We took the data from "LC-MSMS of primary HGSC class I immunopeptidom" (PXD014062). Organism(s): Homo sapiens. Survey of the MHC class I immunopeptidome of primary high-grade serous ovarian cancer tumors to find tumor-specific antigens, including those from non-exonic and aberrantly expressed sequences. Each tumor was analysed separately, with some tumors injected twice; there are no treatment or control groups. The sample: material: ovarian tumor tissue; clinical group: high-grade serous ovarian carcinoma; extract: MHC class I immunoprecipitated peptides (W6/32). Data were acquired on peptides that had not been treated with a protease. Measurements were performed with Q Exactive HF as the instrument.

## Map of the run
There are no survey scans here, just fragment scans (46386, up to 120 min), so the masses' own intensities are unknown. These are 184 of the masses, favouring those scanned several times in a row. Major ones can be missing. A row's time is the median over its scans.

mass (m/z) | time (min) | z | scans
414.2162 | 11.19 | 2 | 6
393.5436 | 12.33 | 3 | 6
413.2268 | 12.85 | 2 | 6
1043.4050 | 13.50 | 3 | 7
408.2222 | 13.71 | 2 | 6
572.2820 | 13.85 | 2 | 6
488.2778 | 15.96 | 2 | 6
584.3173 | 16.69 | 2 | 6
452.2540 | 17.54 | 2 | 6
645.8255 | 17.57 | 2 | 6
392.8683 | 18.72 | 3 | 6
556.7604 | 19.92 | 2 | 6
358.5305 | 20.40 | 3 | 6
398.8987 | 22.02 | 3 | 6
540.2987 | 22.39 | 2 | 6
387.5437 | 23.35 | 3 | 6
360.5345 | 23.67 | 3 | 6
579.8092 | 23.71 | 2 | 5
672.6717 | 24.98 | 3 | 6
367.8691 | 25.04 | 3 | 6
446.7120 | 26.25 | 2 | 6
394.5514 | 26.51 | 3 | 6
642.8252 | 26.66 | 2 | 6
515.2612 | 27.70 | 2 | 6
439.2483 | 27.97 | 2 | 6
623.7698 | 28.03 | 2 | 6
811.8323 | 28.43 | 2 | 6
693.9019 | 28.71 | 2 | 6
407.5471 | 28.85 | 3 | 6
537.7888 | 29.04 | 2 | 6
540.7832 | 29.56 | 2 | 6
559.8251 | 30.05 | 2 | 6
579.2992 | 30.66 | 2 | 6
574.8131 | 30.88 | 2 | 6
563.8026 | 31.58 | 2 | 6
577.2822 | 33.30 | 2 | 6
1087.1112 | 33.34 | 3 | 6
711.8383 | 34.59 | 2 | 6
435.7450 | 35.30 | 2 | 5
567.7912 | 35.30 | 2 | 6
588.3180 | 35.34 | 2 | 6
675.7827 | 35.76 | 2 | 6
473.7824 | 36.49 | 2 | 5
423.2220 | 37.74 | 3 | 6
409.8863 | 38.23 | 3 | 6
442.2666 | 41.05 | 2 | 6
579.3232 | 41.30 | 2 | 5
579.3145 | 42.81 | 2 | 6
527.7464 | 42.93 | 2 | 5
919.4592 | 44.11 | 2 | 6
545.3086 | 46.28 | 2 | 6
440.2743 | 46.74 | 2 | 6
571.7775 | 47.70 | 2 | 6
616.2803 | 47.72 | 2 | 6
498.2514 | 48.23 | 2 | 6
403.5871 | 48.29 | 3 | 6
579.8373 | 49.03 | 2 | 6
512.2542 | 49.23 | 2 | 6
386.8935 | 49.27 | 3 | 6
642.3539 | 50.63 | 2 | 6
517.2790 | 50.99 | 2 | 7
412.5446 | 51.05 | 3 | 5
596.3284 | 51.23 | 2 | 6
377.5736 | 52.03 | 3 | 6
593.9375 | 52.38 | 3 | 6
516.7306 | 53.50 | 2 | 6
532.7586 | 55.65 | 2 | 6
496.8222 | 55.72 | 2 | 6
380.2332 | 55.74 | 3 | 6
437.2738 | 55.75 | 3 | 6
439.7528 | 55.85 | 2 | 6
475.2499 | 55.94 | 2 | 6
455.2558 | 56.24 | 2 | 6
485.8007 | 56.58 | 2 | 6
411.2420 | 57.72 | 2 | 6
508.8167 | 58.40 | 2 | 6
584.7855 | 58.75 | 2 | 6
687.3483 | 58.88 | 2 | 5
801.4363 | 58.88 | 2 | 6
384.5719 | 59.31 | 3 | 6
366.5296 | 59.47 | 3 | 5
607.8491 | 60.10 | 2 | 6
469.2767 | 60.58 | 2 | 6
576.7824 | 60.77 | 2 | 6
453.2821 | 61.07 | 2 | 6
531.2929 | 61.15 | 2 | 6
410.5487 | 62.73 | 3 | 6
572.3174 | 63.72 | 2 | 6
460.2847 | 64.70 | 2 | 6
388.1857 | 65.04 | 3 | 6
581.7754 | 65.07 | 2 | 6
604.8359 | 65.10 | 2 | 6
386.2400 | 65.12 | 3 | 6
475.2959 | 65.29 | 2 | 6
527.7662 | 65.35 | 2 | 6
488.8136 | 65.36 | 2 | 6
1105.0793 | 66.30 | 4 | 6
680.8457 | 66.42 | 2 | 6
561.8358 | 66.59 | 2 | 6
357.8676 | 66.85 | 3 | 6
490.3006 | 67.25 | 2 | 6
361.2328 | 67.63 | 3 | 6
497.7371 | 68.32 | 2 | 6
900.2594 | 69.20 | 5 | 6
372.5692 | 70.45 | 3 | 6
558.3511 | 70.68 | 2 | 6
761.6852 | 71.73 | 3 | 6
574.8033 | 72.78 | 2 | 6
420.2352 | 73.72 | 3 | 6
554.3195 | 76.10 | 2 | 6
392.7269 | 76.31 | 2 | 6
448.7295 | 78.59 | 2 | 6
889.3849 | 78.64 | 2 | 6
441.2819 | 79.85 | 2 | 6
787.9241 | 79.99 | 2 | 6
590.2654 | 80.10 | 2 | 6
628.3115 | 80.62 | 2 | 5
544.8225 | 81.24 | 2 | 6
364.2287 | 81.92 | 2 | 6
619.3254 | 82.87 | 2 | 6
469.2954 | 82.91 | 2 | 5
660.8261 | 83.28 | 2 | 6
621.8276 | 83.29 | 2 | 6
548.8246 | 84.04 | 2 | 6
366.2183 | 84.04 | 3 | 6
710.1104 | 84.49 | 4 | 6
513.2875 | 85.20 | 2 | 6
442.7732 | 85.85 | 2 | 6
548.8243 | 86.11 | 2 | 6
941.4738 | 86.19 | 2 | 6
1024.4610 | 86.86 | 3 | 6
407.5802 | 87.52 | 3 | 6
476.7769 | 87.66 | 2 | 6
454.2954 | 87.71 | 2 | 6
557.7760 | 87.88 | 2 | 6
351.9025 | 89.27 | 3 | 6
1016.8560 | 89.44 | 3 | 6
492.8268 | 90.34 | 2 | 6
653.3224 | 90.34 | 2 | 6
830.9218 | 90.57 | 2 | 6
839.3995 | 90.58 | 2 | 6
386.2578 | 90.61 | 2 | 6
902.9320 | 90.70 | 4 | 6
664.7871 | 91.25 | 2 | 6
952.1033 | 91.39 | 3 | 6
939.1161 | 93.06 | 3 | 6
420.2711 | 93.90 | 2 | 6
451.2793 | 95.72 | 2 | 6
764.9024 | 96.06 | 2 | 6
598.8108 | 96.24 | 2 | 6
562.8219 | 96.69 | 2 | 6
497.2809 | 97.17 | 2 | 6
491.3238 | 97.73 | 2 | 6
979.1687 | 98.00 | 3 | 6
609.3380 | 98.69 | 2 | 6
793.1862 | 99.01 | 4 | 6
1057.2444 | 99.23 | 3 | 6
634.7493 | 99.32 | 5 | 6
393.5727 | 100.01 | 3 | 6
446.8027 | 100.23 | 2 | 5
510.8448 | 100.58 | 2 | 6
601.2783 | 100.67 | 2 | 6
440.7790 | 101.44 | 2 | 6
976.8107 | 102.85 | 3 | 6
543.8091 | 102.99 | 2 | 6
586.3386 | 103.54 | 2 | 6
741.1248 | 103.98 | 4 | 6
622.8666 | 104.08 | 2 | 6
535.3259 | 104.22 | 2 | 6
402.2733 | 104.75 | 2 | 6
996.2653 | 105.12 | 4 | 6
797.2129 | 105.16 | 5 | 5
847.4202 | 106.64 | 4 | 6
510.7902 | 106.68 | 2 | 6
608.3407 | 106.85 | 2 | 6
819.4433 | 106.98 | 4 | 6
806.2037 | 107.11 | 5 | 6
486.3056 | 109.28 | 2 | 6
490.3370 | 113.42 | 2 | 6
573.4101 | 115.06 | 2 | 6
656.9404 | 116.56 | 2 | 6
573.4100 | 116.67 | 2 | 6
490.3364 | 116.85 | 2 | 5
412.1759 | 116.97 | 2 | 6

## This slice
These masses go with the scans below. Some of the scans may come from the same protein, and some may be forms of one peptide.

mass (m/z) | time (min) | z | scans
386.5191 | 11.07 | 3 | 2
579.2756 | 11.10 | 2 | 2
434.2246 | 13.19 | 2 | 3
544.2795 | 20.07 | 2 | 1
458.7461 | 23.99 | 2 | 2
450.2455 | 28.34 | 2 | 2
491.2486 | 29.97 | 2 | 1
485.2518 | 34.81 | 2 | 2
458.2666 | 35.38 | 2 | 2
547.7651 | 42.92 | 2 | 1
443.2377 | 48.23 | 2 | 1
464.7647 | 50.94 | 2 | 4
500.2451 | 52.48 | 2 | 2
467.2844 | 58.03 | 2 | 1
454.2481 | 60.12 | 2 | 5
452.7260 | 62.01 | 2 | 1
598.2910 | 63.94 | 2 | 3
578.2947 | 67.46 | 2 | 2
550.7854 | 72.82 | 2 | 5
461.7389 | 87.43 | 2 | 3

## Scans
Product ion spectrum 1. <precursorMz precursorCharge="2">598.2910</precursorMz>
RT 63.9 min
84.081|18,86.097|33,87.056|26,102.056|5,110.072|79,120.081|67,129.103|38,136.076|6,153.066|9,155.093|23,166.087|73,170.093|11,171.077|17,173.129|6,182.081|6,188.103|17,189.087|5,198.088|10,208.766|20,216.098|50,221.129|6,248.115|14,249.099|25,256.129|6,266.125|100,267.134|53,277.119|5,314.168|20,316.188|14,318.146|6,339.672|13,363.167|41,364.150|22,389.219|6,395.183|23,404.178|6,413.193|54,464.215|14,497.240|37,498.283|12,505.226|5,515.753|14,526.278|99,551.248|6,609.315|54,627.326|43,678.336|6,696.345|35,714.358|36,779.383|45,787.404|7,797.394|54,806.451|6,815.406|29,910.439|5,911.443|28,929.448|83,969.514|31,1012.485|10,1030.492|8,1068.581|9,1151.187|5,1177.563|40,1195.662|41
Likeliest peptide: HQFITSTNTF (0.99)
From: Mucin-16 (MUC16, Q8WXI7)
Fragment annotation: 266.125 [b2]; 526.278 [b4]; 929.448 [b8]; 110.072 [immonium H]; 166.087 [y1]; 120.081 [immonium F]; 413.193 [b3]; 609.315 [b5-18]; 797.394 [b7-18]; 267.134 [y2]; 216.098 [int. TN]; 627.326 [b5]; 363.167 [y3-18]; 714.358 [b6]; 696.345 [b6-18]; 86.097 [immonium L/I]; 815.406 [b7]; 911.443 [b8-18]; 87.056 [immonium N]; 249.099 [b2-17]; 395.183 [b3-18]; 364.150 [y3-17]; 314.168 [b5(2+)]; 188.103 [int. TN-28]; 171.077 [int. TS-18]; 464.215 [y4-18]; 515.753 [b9(2+)]; 248.115 [b2-18]; 498.283 [a4]; 198.088 [int. TN-18]; 1012.485 [b9-18]; 1030.492 [b9]; 389.219 [int. QFI]; 404.178 [int. TSTN]; 551.248 [y5-18]; 189.087 [int. TS]

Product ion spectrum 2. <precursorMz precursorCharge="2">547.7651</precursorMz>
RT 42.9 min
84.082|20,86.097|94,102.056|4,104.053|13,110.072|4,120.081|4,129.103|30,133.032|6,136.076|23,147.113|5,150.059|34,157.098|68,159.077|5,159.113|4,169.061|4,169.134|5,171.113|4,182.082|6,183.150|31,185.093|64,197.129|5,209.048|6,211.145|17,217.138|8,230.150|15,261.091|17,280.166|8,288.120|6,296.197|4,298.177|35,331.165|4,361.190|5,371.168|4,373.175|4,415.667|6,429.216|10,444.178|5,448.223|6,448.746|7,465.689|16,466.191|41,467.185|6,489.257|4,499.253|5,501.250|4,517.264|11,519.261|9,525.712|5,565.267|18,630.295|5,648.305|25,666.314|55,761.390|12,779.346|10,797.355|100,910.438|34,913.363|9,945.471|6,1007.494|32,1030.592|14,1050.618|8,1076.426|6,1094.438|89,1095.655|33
Likeliest peptide: SPIMTKSAEM (0.99)
From: Mucin-16 (MUC16, Q8WXI7)
Fragment annotation: 797.355 [y7]; 86.097 [immonium L/I]; 157.098 [a2]; 185.093 [b2]; 666.314 [y6]; 298.177 [b3]; 150.059 [y1]; 910.438 [y8]; 1007.494 [y9]; 183.150 [int. PI-28]; 648.305 [y6-18]; 84.082 [immonium K-17]; 565.267 [y5]; 211.145 [int. PI]; 261.091 [y2-18]; 230.150 [int. TK]; 104.053 [immonium M]; 429.216 [b4]; 779.346 [y7-18]; 280.166 [b3-18]; 288.120 [int. SAE]; 945.471 [b9]; 448.223 [int. MTKS]; 361.190 [int. MTK]; 159.077 [int. SA]; 102.056 [immonium E]

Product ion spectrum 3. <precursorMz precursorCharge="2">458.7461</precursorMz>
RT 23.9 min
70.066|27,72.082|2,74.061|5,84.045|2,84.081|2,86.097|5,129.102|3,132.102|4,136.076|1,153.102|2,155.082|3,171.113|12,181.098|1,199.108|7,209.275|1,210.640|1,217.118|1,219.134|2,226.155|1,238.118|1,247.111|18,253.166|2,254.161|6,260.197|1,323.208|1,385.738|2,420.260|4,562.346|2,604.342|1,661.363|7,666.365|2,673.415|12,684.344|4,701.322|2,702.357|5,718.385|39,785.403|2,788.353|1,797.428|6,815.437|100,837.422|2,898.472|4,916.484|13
Likeliest peptide: TPGGTRQSL (0.99)
From: Mucin-16 (MUC16, Q8WXI7)
Fragment annotation: 815.437 [y8]; 718.385 [y7]; 70.066 [immonium P]; 916.484 [p]; 171.113 [a2]; 661.363 [y6]; 199.108 [b2]; 797.428 [y8-18]; 74.061 [a1]; 86.097 [immonium L/I]; 132.102 [y1]; 155.082 [int. PG]; 84.045 [immonium Q-17]; 219.134 [y2]; 604.342 [y5]; 238.118 [b3-18]; 181.098 [b2-18]

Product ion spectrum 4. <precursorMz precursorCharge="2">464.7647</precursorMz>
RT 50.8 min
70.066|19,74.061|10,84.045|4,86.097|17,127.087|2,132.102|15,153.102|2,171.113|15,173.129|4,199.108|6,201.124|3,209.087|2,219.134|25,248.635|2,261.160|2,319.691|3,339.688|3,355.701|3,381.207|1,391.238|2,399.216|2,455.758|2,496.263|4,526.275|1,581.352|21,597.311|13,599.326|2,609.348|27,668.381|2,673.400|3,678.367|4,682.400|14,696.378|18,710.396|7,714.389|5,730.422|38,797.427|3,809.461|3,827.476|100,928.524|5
Likeliest peptide: TPGNRAISL (0.99)
From: Mucin-16 (MUC16, Q8WXI7)
Fragment annotation: 827.476 [y8]; 730.422 [y7]; 609.348 [int. PGNRAI]; 219.134 [y2]; 70.066 [immonium P]; 86.097 [immonium L/I]; 171.113 [a2]; 132.102 [y1]; 682.400 [a7]; 597.311 [b6]; 74.061 [a1]; 710.396 [b7]; 199.108 [b2]; 928.524 [p]; 496.263 [int. PGNRA]; 673.400 [y6]; 809.461 [y8-18]; 201.124 [y2-18]; 355.701 [b7(2+)]; 797.427 [b8]; 399.216 [b8(2+)]; 455.758 [p-18(2+)]; 526.275 [b5]

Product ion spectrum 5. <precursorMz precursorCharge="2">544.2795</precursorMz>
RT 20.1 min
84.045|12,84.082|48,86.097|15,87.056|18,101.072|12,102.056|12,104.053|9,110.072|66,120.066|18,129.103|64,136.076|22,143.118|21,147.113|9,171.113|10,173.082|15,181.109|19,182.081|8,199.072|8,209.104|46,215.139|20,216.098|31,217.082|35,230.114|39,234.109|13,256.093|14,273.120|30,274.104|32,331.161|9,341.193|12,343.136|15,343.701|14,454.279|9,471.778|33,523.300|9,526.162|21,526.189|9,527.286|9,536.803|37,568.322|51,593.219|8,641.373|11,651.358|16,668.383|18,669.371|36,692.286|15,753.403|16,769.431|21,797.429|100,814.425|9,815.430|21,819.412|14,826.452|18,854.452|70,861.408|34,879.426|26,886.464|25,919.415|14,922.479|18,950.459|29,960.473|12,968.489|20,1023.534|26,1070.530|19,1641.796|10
Likeliest peptide: SPRLNTQGNT (0.99)
From: Mucin-16 (MUC16, Q8WXI7)
Fragment annotation: 797.429 [b7]; 854.452 [b8]; 568.322 [b5]; 669.371 [b6]; 217.082 [y2-17]; 274.104 [y3-17]; 216.098 [y2-18]; 273.120 [y3-18]; 769.431 [a7]; 968.489 [b9]; 120.066 [y1]; 826.452 [a8]; 87.056 [immonium N]; 651.358 [b6-18]; 86.097 [immonium L/I]; 234.109 [y2]; 84.045 [immonium Q-17]; 341.193 [b3]; 102.056 [y1-18]; 101.072 [immonium Q]; 641.373 [a6]; 454.279 [b4]

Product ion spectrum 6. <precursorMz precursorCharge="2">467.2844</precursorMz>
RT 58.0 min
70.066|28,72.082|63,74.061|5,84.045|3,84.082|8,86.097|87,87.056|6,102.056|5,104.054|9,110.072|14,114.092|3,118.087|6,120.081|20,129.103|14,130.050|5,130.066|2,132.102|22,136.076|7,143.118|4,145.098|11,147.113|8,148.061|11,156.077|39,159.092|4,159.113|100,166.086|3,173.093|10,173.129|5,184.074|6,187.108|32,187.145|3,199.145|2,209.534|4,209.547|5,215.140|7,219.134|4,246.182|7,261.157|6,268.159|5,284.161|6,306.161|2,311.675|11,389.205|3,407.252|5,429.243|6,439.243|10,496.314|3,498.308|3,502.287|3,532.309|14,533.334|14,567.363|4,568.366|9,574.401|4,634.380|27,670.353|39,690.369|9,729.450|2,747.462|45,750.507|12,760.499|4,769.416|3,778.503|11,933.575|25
Likeliest peptide: SVLTSSLVK (0.99)
From: Mucin-16 (MUC16, Q8WXI7)
Fragment annotation: 159.113 [a2]; 86.097 [immonium L/I]; 72.082 [immonium V]; 747.462 [y7]; 187.108 [b2]; 634.380 [y6]; 533.334 [y5]; 129.103 [y1-18]; 147.113 [y1]; 84.082 [immonium K-17]; 215.140 [y4-17(2+)]; 246.182 [y2]; 74.061 [immonium T]; 389.205 [int. LTSS]; 729.450 [y7-18]

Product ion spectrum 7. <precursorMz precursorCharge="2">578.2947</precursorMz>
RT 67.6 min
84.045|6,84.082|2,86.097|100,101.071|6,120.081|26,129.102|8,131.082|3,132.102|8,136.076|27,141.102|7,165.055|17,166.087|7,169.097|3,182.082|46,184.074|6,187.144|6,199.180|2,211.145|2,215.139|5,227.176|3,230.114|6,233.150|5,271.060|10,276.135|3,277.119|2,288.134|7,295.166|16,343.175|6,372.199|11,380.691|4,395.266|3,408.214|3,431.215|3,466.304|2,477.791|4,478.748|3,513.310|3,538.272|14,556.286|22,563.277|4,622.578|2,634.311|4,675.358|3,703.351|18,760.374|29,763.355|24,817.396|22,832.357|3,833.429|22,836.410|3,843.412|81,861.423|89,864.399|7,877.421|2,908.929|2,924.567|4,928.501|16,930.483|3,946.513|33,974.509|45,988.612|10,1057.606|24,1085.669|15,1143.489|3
Likeliest peptide: RTNPSFGTLY (0.99)
From: Mucin-16 (MUC16, Q8WXI7)
Fragment annotation: 86.097 [immonium L/I]; 861.423 [b8]; 843.412 [b8-18]; 182.082 [y1]; 974.509 [b9]; 946.513 [a9]; 760.374 [b7]; 136.076 [immonium Y]; 120.081 [immonium F]; 833.429 [a8]; 556.286 [b5]; 703.351 [b6]; 295.166 [y2]; 538.272 [b5-18]; 372.199 [b3]; 343.175 [b6-18(2+)]; 187.144 [int. TL-28]; 215.139 [int. TL]; 380.691 [b7(2+)]; 431.215 [b8(2+)]; 675.358 [a6]; 478.748 [b9-18(2+)]

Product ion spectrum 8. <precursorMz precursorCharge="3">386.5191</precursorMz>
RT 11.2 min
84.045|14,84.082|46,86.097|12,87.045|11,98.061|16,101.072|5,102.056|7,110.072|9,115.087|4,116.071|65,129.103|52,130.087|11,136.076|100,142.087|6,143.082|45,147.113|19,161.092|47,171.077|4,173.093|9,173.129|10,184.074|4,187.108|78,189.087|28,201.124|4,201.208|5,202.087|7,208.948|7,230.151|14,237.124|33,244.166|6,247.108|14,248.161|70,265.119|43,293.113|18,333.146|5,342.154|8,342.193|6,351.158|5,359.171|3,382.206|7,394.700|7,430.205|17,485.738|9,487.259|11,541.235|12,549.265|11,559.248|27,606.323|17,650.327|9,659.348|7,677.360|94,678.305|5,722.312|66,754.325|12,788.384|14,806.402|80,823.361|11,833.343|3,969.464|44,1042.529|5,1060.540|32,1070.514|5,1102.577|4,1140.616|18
Likeliest peptide: STYEASRDTK (0.99)
From: Mucin-16 (MUC16, Q8WXI7)
Fragment annotation: 136.076 [immonium Y]; 677.360 [y6]; 806.402 [y7]; 248.161 [y2]; 116.071 [y2-17(2+)]; 129.103 [y1-18]; 161.092 [a2]; 84.082 [immonium K-17]; 969.464 [y8]; 265.119 [int. TY]; 237.124 [int. TY-28]; 189.087 [b2]; 147.113 [y1]; 293.113 [int. YE]; 606.323 [y5]; 430.205 [int. ASRD]; 247.108 [int. TY-18]; 788.384 [y7-18]; 84.045 [immonium E-18]; 230.151 [y2-18]; 130.087 [y1-17]; 173.093 [y3-18(2+)]; 394.700 [y7-18(2+)]; 102.056 [immonium E]; 659.348 [y6-18]; 1070.514 [y9]; 171.077 [b2-18]; 359.171 [int. SRD]

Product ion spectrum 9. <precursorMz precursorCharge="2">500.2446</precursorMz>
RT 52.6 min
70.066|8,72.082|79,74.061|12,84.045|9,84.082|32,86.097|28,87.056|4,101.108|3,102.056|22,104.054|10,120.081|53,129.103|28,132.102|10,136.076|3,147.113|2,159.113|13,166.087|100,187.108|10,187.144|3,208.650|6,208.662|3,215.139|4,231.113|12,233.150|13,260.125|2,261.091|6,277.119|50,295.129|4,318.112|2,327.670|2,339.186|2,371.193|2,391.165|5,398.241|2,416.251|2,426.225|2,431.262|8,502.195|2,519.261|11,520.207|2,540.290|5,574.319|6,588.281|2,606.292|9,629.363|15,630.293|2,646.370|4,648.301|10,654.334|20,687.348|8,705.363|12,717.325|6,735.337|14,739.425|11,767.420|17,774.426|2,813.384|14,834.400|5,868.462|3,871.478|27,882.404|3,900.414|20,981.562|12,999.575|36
Likeliest peptide: VSKTTGMEF (0.99)
From: Mucin-16 (MUC16, Q8WXI7)
Fragment annotation: 166.087 [y1]; 72.082 [immonium V]; 120.081 [immonium F]; 277.119 [y2-18]; 84.082 [immonium K-17]; 102.056 [immonium E]; 900.414 [y8]; 813.384 [y7]; 159.113 [a2]; 74.061 [immonium T]; 705.363 [b7]; 104.054 [immonium M]; 187.108 [b2]; 84.045 [immonium E-18]; 687.348 [b7-18]; 574.319 [b6]; 261.091 [int. ME]; 834.400 [b8]; 391.165 [int. TTGM]; 295.129 [y2]; 101.108 [immonium K]; 882.404 [y8-18]; 260.125 [int. TTG]; 416.251 [b4]; 398.241 [b4-18]; 318.112 [int. GME]
Apparently also in the isolation window: RPTNANLTL/2 at m/z 500.28, with 132.102 [y1]; 233.150 [y2]; 540.290 [b5]; 654.334 [b6]; 767.420 [b7]; 868.462 [b8]

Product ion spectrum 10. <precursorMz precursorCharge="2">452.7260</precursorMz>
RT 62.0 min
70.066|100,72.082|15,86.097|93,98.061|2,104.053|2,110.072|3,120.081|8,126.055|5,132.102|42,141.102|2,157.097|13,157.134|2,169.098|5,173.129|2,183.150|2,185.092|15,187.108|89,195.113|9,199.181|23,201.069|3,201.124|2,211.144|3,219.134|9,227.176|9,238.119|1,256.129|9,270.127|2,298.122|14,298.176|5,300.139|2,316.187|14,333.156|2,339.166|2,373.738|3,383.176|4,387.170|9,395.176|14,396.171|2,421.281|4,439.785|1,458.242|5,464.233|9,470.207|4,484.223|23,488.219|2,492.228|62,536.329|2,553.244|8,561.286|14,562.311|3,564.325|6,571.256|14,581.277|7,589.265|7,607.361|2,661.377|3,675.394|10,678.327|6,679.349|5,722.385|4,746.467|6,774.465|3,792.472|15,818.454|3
Likeliest peptide: SPAMTTPSL (0.99)
From: Mucin-16 (MUC16, Q8WXI7)
Fragment annotation: 70.066 [immonium P]; 86.097 [immonium L/I]; 132.102 [y1]; 185.092 [b2]; 571.256 [b6-18]; 316.187 [y3]; 157.097 [a2]; 219.134 [y2]; 387.170 [b4]; 256.129 [b3]; 589.265 [b6]; 298.176 [y3-18]; 169.098 [int. PA]; 470.207 [b5-18]; 201.124 [y2-18]; 104.053 [immonium M]; 141.102 [int. PA-28]; 300.139 [int. PAM]; 488.219 [b5]; 238.119 [b3-18]
Apparently also in the isolation window: LLPPPPCPA/2 at m/z 452.75, with 187.108 [y2]; 227.176 [b2]; 421.281 [b4]; 484.223 [y5]; 581.277 [y6]; 678.327 [y7]

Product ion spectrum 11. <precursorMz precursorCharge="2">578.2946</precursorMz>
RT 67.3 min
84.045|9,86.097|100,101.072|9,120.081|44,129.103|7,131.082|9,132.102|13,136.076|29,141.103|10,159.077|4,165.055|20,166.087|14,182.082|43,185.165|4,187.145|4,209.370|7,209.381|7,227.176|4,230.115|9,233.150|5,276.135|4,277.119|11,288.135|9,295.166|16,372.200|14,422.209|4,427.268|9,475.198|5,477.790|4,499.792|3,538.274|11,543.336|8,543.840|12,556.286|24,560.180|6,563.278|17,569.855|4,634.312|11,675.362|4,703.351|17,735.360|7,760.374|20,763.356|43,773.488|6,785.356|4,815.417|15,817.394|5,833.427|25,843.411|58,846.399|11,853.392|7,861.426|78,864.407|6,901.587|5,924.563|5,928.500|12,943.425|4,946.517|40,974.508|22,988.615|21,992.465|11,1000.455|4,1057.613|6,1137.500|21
Same precursor as scan 7 and at about the same time. Recurring here: that scan's b3, b5, b6, b7, b8, b9, y1 and y2.
Likeliest peptide: RTNPSFGTLY (0.99)
From: Mucin-16 (MUC16, Q8WXI7)
Fragment annotation: 86.097 [immonium L/I]; 861.426 [b8]; 843.411 [b8-18]; 120.081 [immonium F]; 182.082 [y1]; 946.517 [a9]; 136.076 [immonium Y]; 833.427 [a8]; 556.286 [b5]; 974.508 [b9]; 760.374 [b7]; 703.351 [b6]; 295.166 [y2]; 372.200 [b3]; 538.274 [b5-18]; 131.082 [int. GT-28]; 422.209 [b8-18(2+)]; 159.077 [int. GT]; 675.362 [a6]

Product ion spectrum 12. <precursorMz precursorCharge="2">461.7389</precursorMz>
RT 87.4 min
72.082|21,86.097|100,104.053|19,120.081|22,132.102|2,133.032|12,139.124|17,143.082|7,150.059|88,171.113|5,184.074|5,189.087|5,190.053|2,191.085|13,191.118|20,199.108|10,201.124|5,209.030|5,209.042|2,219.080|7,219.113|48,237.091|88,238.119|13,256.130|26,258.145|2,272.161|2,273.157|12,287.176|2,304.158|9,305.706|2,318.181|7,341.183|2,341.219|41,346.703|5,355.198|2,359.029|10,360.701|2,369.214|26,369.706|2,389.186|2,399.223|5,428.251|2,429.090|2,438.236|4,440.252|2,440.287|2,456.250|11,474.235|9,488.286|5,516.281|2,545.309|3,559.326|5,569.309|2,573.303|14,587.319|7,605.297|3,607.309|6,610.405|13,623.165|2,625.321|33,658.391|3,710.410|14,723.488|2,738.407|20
Likeliest peptide: FAVPTGISM (0.99)
From: Mucin-16 (MUC16, Q8WXI7)
Fragment annotation: 86.097 [immonium L/I]; 150.059 [y1]; 237.091 [y2]; 219.113 [b2]; 256.130 [int. PTG]; 369.214 [int. AVPT]; 120.081 [immonium F]; 72.082 [immonium V]; 191.118 [a2]; 104.053 [immonium M]; 573.303 [b6]; 238.119 [int. PTG-18]; 199.108 [int. PT]; 318.181 [b3]; 219.080 [y2-18]; 171.113 [int. AV]; 488.286 [a5]; 201.124 [int. IS]; 545.309 [a6]; 605.297 [y6]; 516.281 [b5]; 355.198 [int. VPTG]; 258.145 [int. GIS]; 272.161 [int. TGI]; 389.186 [y4-18]

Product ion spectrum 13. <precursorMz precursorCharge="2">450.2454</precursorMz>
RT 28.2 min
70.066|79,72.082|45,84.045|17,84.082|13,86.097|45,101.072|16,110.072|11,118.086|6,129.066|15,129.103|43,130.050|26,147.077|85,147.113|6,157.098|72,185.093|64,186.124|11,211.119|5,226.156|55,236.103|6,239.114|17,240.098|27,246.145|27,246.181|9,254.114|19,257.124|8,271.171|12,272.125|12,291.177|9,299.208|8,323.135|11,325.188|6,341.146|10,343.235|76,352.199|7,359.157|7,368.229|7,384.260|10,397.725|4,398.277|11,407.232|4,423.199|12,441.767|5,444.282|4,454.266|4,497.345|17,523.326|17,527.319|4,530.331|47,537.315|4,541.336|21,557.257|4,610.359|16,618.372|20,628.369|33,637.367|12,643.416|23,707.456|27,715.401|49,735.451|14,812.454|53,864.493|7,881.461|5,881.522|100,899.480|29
Likeliest peptide: SPSSPTPKV (0.99)
From: Mucin-16 (MUC16, Q8WXI7)
Fragment annotation: 70.066 [immonium P]; 343.235 [y3]; 157.098 [a2]; 185.093 [b2]; 226.156 [int. PK]; 812.454 [y8]; 715.401 [y7]; 72.082 [immonium V]; 628.369 [y6]; 899.480 [p]; 541.336 [y5]; 254.114 [b3-18]; 523.326 [y5-18]; 610.359 [y6-18]; 84.082 [immonium K-17]; 272.125 [b3]; 271.171 [y5(2+)]; 341.146 [b4-18]; 246.181 [y2]; 359.157 [b4]; 118.086 [y1]; 557.257 [b6]; 444.282 [y4]; 397.725 [y8-18(2+)]

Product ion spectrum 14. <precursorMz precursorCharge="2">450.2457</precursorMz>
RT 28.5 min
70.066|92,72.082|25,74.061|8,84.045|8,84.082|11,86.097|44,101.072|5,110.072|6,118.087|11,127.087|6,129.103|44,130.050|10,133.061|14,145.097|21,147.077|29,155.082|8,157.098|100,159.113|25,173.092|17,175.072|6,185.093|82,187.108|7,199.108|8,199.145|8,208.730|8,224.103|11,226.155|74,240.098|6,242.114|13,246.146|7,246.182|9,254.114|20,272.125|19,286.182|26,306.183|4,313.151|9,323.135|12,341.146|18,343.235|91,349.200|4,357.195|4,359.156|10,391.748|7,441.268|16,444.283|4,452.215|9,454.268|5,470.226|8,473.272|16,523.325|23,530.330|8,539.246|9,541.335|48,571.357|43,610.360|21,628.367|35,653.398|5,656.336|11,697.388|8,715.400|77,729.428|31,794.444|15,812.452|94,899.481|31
The same precursor as scan 13 and at about the same time. Shared peaks include scan 13's y1, y2, y3, y4, y5, y6, y7 and y8.
Likeliest peptide: SPSSPTPKV (0.99)
From: Mucin-16 (MUC16, Q8WXI7)
Fragment annotation: 157.098 [a2]; 812.452 [y8]; 70.066 [immonium P]; 343.235 [y3]; 185.093 [b2]; 715.400 [y7]; 226.155 [int. PK]; 541.335 [y5]; 628.367 [y6]; 899.481 [p]; 147.077 [int. SS-28]; 72.082 [immonium V]; 523.325 [y5-18]; 610.360 [y6-18]; 254.114 [b3-18]; 272.125 [b3]; 341.146 [b4-18]; 794.444 [y8-18]; 84.082 [immonium K-17]; 118.087 [y1]; 359.156 [b4]; 246.182 [y2]; 539.246 [b6-18]; 697.388 [y7-18]; 470.226 [int. PSSPT]; 199.108 [int. PT]; 74.061 [immonium T]; 175.072 [int. SS]; 349.200 [y7-18(2+)]; 444.283 [y4]

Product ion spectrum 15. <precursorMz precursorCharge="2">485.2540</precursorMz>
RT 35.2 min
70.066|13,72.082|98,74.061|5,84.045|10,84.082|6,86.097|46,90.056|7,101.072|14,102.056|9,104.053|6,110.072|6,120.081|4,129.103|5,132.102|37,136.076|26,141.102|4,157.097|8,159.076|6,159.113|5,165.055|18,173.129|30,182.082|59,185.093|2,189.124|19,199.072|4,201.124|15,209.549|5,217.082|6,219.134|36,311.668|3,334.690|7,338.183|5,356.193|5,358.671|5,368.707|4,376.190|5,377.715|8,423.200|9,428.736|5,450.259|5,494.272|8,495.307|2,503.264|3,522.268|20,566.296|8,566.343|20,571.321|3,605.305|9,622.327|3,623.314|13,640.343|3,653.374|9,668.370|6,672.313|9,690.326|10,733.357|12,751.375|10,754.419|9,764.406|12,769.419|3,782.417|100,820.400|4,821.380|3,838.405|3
Likeliest peptide: SPTHVTQSL (0.99)
From: Mucin-16 (MUC16, Q8WXI7)
Fragment annotation: 72.082 [immonium V]; 86.097 [immonium L/I]; 132.102 [y1]; 219.134 [y2]; 522.268 [b5]; 201.124 [y2-18]; 101.072 [immonium Q]; 70.066 [immonium P]; 623.314 [b6]; 733.357 [b7-18]; 751.375 [b7]; 84.045 [immonium Q-17]; 605.305 [b6-18]; 423.200 [b4]; 494.272 [a5]; 157.097 [a2]; 110.072 [immonium H]; 376.190 [b7(2+)]; 338.183 [int. THV]; 74.061 [immonium T]; 820.400 [b8-18]; 821.380 [b8-17]; 838.405 [b8]; 185.093 [b2]

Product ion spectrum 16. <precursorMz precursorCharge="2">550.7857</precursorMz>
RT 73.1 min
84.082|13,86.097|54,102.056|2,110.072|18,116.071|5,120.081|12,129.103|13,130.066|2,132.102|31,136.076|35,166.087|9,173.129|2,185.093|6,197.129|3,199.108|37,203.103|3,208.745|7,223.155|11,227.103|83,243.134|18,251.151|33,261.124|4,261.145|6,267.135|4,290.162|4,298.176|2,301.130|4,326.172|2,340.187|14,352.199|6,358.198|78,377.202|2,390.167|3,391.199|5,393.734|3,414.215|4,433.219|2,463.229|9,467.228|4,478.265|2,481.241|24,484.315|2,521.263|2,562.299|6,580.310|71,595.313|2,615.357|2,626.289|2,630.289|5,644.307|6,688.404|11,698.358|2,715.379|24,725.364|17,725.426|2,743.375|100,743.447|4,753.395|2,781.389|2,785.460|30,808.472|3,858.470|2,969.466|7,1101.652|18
Likeliest peptide: HLTEVYPEL (0.99)
From: Mucin-16 (MUC16, Q8WXI7)
Fragment annotation: 743.375 [b6]; 227.103 [int. PE]; 358.198 [y3]; 580.310 [b5]; 86.097 [immonium L/I]; 199.108 [int. PE-28]; 136.076 [immonium Y]; 251.151 [b2]; 132.102 [y1]; 715.379 [a6]; 481.241 [b4]; 110.072 [immonium H]; 243.134 [y2-18]; 725.364 [b6-18]; 340.187 [y3-18]; 223.155 [a2]; 463.229 [b4-18]; 969.466 [b8]; 562.299 [b5-18]; 261.145 [y2]; 352.199 [b3]; 261.124 [int. YP]; 390.167 [int. YPE]; 521.263 [y4]; 102.056 [immonium E]

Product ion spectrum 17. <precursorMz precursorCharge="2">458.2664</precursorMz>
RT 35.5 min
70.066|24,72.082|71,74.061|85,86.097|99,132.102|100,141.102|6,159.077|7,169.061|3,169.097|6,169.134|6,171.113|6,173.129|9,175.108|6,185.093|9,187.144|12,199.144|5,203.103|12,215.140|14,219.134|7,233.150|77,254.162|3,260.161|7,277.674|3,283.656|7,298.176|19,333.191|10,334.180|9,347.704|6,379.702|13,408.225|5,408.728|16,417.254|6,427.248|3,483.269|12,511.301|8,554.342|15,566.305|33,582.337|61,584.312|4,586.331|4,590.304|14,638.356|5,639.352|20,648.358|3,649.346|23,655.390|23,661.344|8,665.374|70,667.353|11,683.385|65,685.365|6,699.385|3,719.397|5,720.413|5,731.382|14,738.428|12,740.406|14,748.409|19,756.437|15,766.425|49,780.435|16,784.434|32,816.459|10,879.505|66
Likeliest peptide: VPRSAATTL (0.99)
From: Mucin-16 (MUC16, Q8WXI7)
Fragment annotation: 132.102 [y1]; 86.097 [immonium L/I]; 74.061 [immonium T]; 233.150 [y2]; 72.082 [immonium V]; 665.374 [b7-18]; 683.385 [b7]; 582.337 [b6]; 766.425 [b8-18]; 784.434 [b8]; 70.066 [immonium P]; 655.390 [a7]; 554.342 [a6]; 756.437 [a8]; 215.140 [y2-18]; 203.103 [int. TT]; 483.269 [int. PRSAA]; 333.191 [b7-18(2+)]; 816.459 [y8]; 185.093 [int. TT-18]; 511.301 [b5]; 159.077 [int. SA]; 175.108 [int. TT-28]; 169.134 [a2]; 584.312 [int. PRSAAT]; 254.162 [int. PR]

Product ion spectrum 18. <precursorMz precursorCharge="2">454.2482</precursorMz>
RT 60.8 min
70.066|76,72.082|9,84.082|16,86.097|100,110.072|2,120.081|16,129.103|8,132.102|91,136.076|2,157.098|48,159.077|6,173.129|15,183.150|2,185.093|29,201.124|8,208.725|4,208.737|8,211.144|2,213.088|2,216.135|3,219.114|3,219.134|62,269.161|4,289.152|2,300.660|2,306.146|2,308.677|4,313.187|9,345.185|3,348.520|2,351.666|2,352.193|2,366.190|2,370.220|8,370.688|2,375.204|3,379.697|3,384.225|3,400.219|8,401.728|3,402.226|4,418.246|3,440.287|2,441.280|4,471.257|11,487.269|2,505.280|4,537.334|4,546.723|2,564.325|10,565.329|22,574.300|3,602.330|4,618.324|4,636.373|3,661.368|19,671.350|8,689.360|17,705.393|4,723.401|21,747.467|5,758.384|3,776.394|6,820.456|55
Likeliest peptide: SPSKAFASL (0.99)
From: Mucin-16 (MUC16, Q8WXI7)
Fragment annotation: 86.097 [immonium L/I]; 132.102 [y1]; 70.066 [immonium P]; 219.134 [y2]; 820.456 [y8]; 157.098 [a2]; 185.093 [b2]; 723.401 [y7]; 661.368 [a7]; 689.360 [b7]; 120.081 [immonium F]; 84.082 [immonium K-17]; 471.257 [b5]; 313.187 [int. PSK]; 671.350 [b7-18]; 201.124 [y2-18]; 400.219 [b4]; 159.077 [int. AS]; 776.394 [b8]; 602.330 [int. PSKAFA]; 618.324 [b6]; 705.393 [y7-18]; 379.697 [b8-18(2+)]; 636.373 [y6]; 345.185 [b7(2+)]; 219.114 [int. AF]; 758.384 [b8-18]; 216.135 [int. SK]; 418.246 [int. KAFA]; 384.225 [int. PSKA]; 401.728 [y8-18(2+)]; 300.660 [b6-18(2+)]; 306.146 [int. FAS]

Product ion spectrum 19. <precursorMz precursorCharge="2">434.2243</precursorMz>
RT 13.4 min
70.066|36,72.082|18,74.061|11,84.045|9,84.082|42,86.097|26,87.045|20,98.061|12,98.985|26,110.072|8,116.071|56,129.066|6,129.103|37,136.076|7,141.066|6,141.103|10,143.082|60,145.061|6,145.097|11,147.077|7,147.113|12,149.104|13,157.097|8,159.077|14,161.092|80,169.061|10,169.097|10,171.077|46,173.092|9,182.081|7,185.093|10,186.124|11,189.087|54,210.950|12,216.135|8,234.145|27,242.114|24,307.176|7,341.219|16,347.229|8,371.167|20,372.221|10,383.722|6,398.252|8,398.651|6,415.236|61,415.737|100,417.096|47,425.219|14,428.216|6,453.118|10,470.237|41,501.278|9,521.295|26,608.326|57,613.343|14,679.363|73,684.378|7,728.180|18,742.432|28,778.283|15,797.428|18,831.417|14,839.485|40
Likeliest peptide: STASSSLSK (0.99)
From: Mucin-16 (MUC16, Q8WXI7)
Fragment annotation: 161.092 [a2]; 679.363 [y7]; 608.326 [y6]; 189.087 [b2]; 171.077 [b2-18]; 84.082 [immonium K-17]; 129.103 [y1-18]; 234.145 [y2]; 521.295 [y5]; 86.097 [immonium L/I]; 242.114 [b3-18]; 425.219 [p-18(2+)]; 147.113 [y1]; 74.061 [immonium T]; 347.229 [y3]; 216.135 [y2-18]

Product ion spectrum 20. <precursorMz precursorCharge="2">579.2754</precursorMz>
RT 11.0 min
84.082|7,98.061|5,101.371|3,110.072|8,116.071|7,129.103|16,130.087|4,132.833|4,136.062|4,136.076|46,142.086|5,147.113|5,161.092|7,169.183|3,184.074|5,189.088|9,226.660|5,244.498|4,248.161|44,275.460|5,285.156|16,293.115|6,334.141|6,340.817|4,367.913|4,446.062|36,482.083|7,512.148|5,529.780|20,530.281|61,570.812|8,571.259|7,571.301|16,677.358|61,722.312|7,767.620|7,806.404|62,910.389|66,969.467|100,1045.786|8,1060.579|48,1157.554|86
Same neutral mass as scan 8, in a different charge state and at about the same time. The peaks in common include that scan's b2, y1, y2, y6, y7 and y8.
Likeliest peptide: STYEASRDTK (0.99)
From: Mucin-16 (MUC16, Q8WXI7)
Fragment annotation: 969.467 [y8]; 910.389 [b8]; 806.404 [y7]; 677.358 [y6]; 136.076 [immonium Y]; 248.161 [y2]; 129.103 [y1-18]; 189.088 [b2]; 161.092 [a2]; 84.082 [immonium K-17]; 334.141 [b3-18]; 293.115 [int. YE]; 147.113 [y1]; 130.087 [y1-17]

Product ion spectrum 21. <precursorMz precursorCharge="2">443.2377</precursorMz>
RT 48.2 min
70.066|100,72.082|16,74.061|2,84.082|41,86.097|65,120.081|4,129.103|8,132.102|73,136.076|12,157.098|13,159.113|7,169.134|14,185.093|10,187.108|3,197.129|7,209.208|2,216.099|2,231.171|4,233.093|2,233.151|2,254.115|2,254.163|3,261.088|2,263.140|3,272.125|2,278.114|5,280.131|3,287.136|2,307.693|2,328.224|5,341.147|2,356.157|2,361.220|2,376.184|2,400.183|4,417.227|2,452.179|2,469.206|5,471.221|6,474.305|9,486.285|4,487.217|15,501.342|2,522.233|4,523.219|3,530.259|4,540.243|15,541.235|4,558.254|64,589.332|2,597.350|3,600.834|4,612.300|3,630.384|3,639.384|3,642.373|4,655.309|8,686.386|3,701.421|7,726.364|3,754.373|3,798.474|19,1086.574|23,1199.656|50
Likeliest peptide: SPSSQAPVL (0.99)
From: Mucin-16 (MUC16, Q8WXI7)
Fragment annotation: 70.066 [immonium P]; 132.102 [y1]; 86.097 [immonium L/I]; 558.254 [b6]; 72.082 [immonium V]; 540.243 [b6-18]; 487.217 [b5]; 169.134 [int. PV-28]; 157.098 [a2]; 185.093 [b2]; 655.309 [b7]; 197.129 [int. PV]; 471.221 [int. PSSQA]; 328.224 [y3]; 469.206 [b5-18]; 231.171 [y2]; 400.183 [int. PSSQ]; 530.259 [a6]; 754.373 [b8]; 254.115 [b3-18]; 272.125 [b3]; 341.147 [b4-18]; 216.099 [int. SQ]; 287.136 [int. SQA]
Apparently also in the isolation window: KPRYPPDSVRL/3 at m/z 443.25, with 474.305 [y4]; 589.332 [y5]; 642.373 [b5]; 686.386 [y6]; 1199.656 [y10]

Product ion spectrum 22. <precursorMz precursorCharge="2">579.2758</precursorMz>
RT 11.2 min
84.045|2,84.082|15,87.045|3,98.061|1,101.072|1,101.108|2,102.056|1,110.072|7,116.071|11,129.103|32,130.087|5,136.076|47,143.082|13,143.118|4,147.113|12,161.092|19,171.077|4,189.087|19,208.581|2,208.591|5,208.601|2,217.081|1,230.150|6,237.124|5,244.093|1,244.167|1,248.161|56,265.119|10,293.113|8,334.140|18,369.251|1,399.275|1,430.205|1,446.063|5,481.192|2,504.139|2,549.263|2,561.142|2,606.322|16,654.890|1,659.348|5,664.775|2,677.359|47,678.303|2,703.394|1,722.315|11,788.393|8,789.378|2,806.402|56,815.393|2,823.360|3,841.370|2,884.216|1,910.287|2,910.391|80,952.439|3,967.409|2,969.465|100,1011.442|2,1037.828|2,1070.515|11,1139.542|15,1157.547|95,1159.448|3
Same precursor as scan 20 and at about the same time. Recurring here: that scan's b2, b8, y1, y2, y6, y7 and y8.
Likeliest peptide: STYEASRDTK (0.99)
From: Mucin-16 (MUC16, Q8WXI7)
Fragment annotation: 969.465 [y8]; 1157.547 [p]; 910.391 [b8]; 248.161 [y2]; 806.402 [y7]; 136.076 [immonium Y]; 677.359 [y6]; 129.103 [y1-18]; 189.087 [b2]; 161.092 [a2]; 334.140 [b3-18]; 606.322 [y5]; 84.082 [immonium K-17]; 147.113 [y1]; 1070.515 [y9]; 265.119 [int. TY]; 788.393 [y7-18]; 293.113 [int. YE]; 230.150 [y2-18]; 130.087 [y1-17]; 659.348 [y6-18]; 237.124 [int. TY-28]; 171.077 [b2-18]; 952.439 [y8-17]; 1011.442 [b9]; 481.192 [b4]; 101.108 [immonium K]; 84.045 [immonium E-18]; 789.378 [y7-17]; 102.056 [immonium E]; 430.205 [int. ASRD]; 217.081 [int. DT]

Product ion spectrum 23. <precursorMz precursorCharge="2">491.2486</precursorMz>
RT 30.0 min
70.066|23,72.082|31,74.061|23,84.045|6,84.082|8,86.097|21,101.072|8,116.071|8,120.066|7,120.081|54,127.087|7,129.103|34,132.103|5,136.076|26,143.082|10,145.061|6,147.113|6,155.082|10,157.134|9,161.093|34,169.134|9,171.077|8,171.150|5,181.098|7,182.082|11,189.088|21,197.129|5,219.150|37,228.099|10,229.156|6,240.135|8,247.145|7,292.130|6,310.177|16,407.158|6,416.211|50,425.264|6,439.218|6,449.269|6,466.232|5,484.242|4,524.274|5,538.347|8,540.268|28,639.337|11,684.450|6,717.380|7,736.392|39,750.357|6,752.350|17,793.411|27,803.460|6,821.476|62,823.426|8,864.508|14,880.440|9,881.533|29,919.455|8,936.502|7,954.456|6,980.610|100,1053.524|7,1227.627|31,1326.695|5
Likeliest peptide: TSGPVTEKY (0.99)
From: Mucin-16 (MUC16, Q8WXI7)
Fragment annotation: 736.392 [y6]; 161.093 [a2]; 72.082 [immonium V]; 540.268 [y4]; 793.411 [y7]; 136.076 [immonium Y]; 74.061 [a1]; 70.066 [immonium P]; 189.088 [b2]; 310.177 [y2]; 639.337 [y5]; 182.082 [y1]; 228.099 [b3-18]; 880.440 [y8]; 84.082 [immonium K-17]; 171.077 [b2-18]; 84.045 [immonium E-18]; 439.218 [y3]

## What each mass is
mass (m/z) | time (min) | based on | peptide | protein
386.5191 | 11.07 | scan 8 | STYEASRDTK | MUC16
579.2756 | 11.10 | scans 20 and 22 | STYEASRDTK | MUC16
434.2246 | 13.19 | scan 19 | STASSSLSK | MUC16
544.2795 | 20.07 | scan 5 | SPRLNTQGNT | MUC16
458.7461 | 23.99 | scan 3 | TPGGTRQSL | MUC16
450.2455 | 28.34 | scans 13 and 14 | SPSSPTPKV | MUC16
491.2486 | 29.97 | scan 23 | TSGPVTEKY | MUC16
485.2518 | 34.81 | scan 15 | SPTHVTQSL | MUC16
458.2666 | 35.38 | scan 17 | VPRSAATTL | MUC16
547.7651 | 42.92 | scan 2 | SPIMTKSAEM | MUC16
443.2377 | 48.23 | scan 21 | SPSSQAPVL | MUC16
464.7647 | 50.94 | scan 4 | TPGNRAISL | MUC16
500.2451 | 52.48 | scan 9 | VSKTTGMEF | MUC16
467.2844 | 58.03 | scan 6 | SVLTSSLVK | MUC16
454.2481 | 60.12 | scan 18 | SPSKAFASL | MUC16
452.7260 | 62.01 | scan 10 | SPAMTTPSL | MUC16
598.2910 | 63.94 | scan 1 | HQFITSTNTF | MUC16
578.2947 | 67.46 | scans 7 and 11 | RTNPSFGTLY | MUC16
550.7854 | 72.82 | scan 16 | HLTEVYPEL | MUC16
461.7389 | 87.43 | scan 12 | FAVPTGISM | MUC16

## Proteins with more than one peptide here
- Scans 1, 2, 3, 4, 5, 6, 7, 8, 9, 10, 11, 12, 13, 14, 15, 16, 17, 18, 19, 20, 21, 22 and 23: 19 peptides of Mucin-16 (MUC16, Q8WXI7). These scans cover residues 154-162, 225-234, 603-611, 1157-1165, 1563-1571, 1585-1593, 1720-1729, 1926-1934, 2868-2876, 2923-2931, 3300-3308, 3336-3344, 3828-3836, 4230-4239, 4357-4366, 4744-4752, 4777-4785, 5046-5054 and 5554-5563 of its 14507 residues.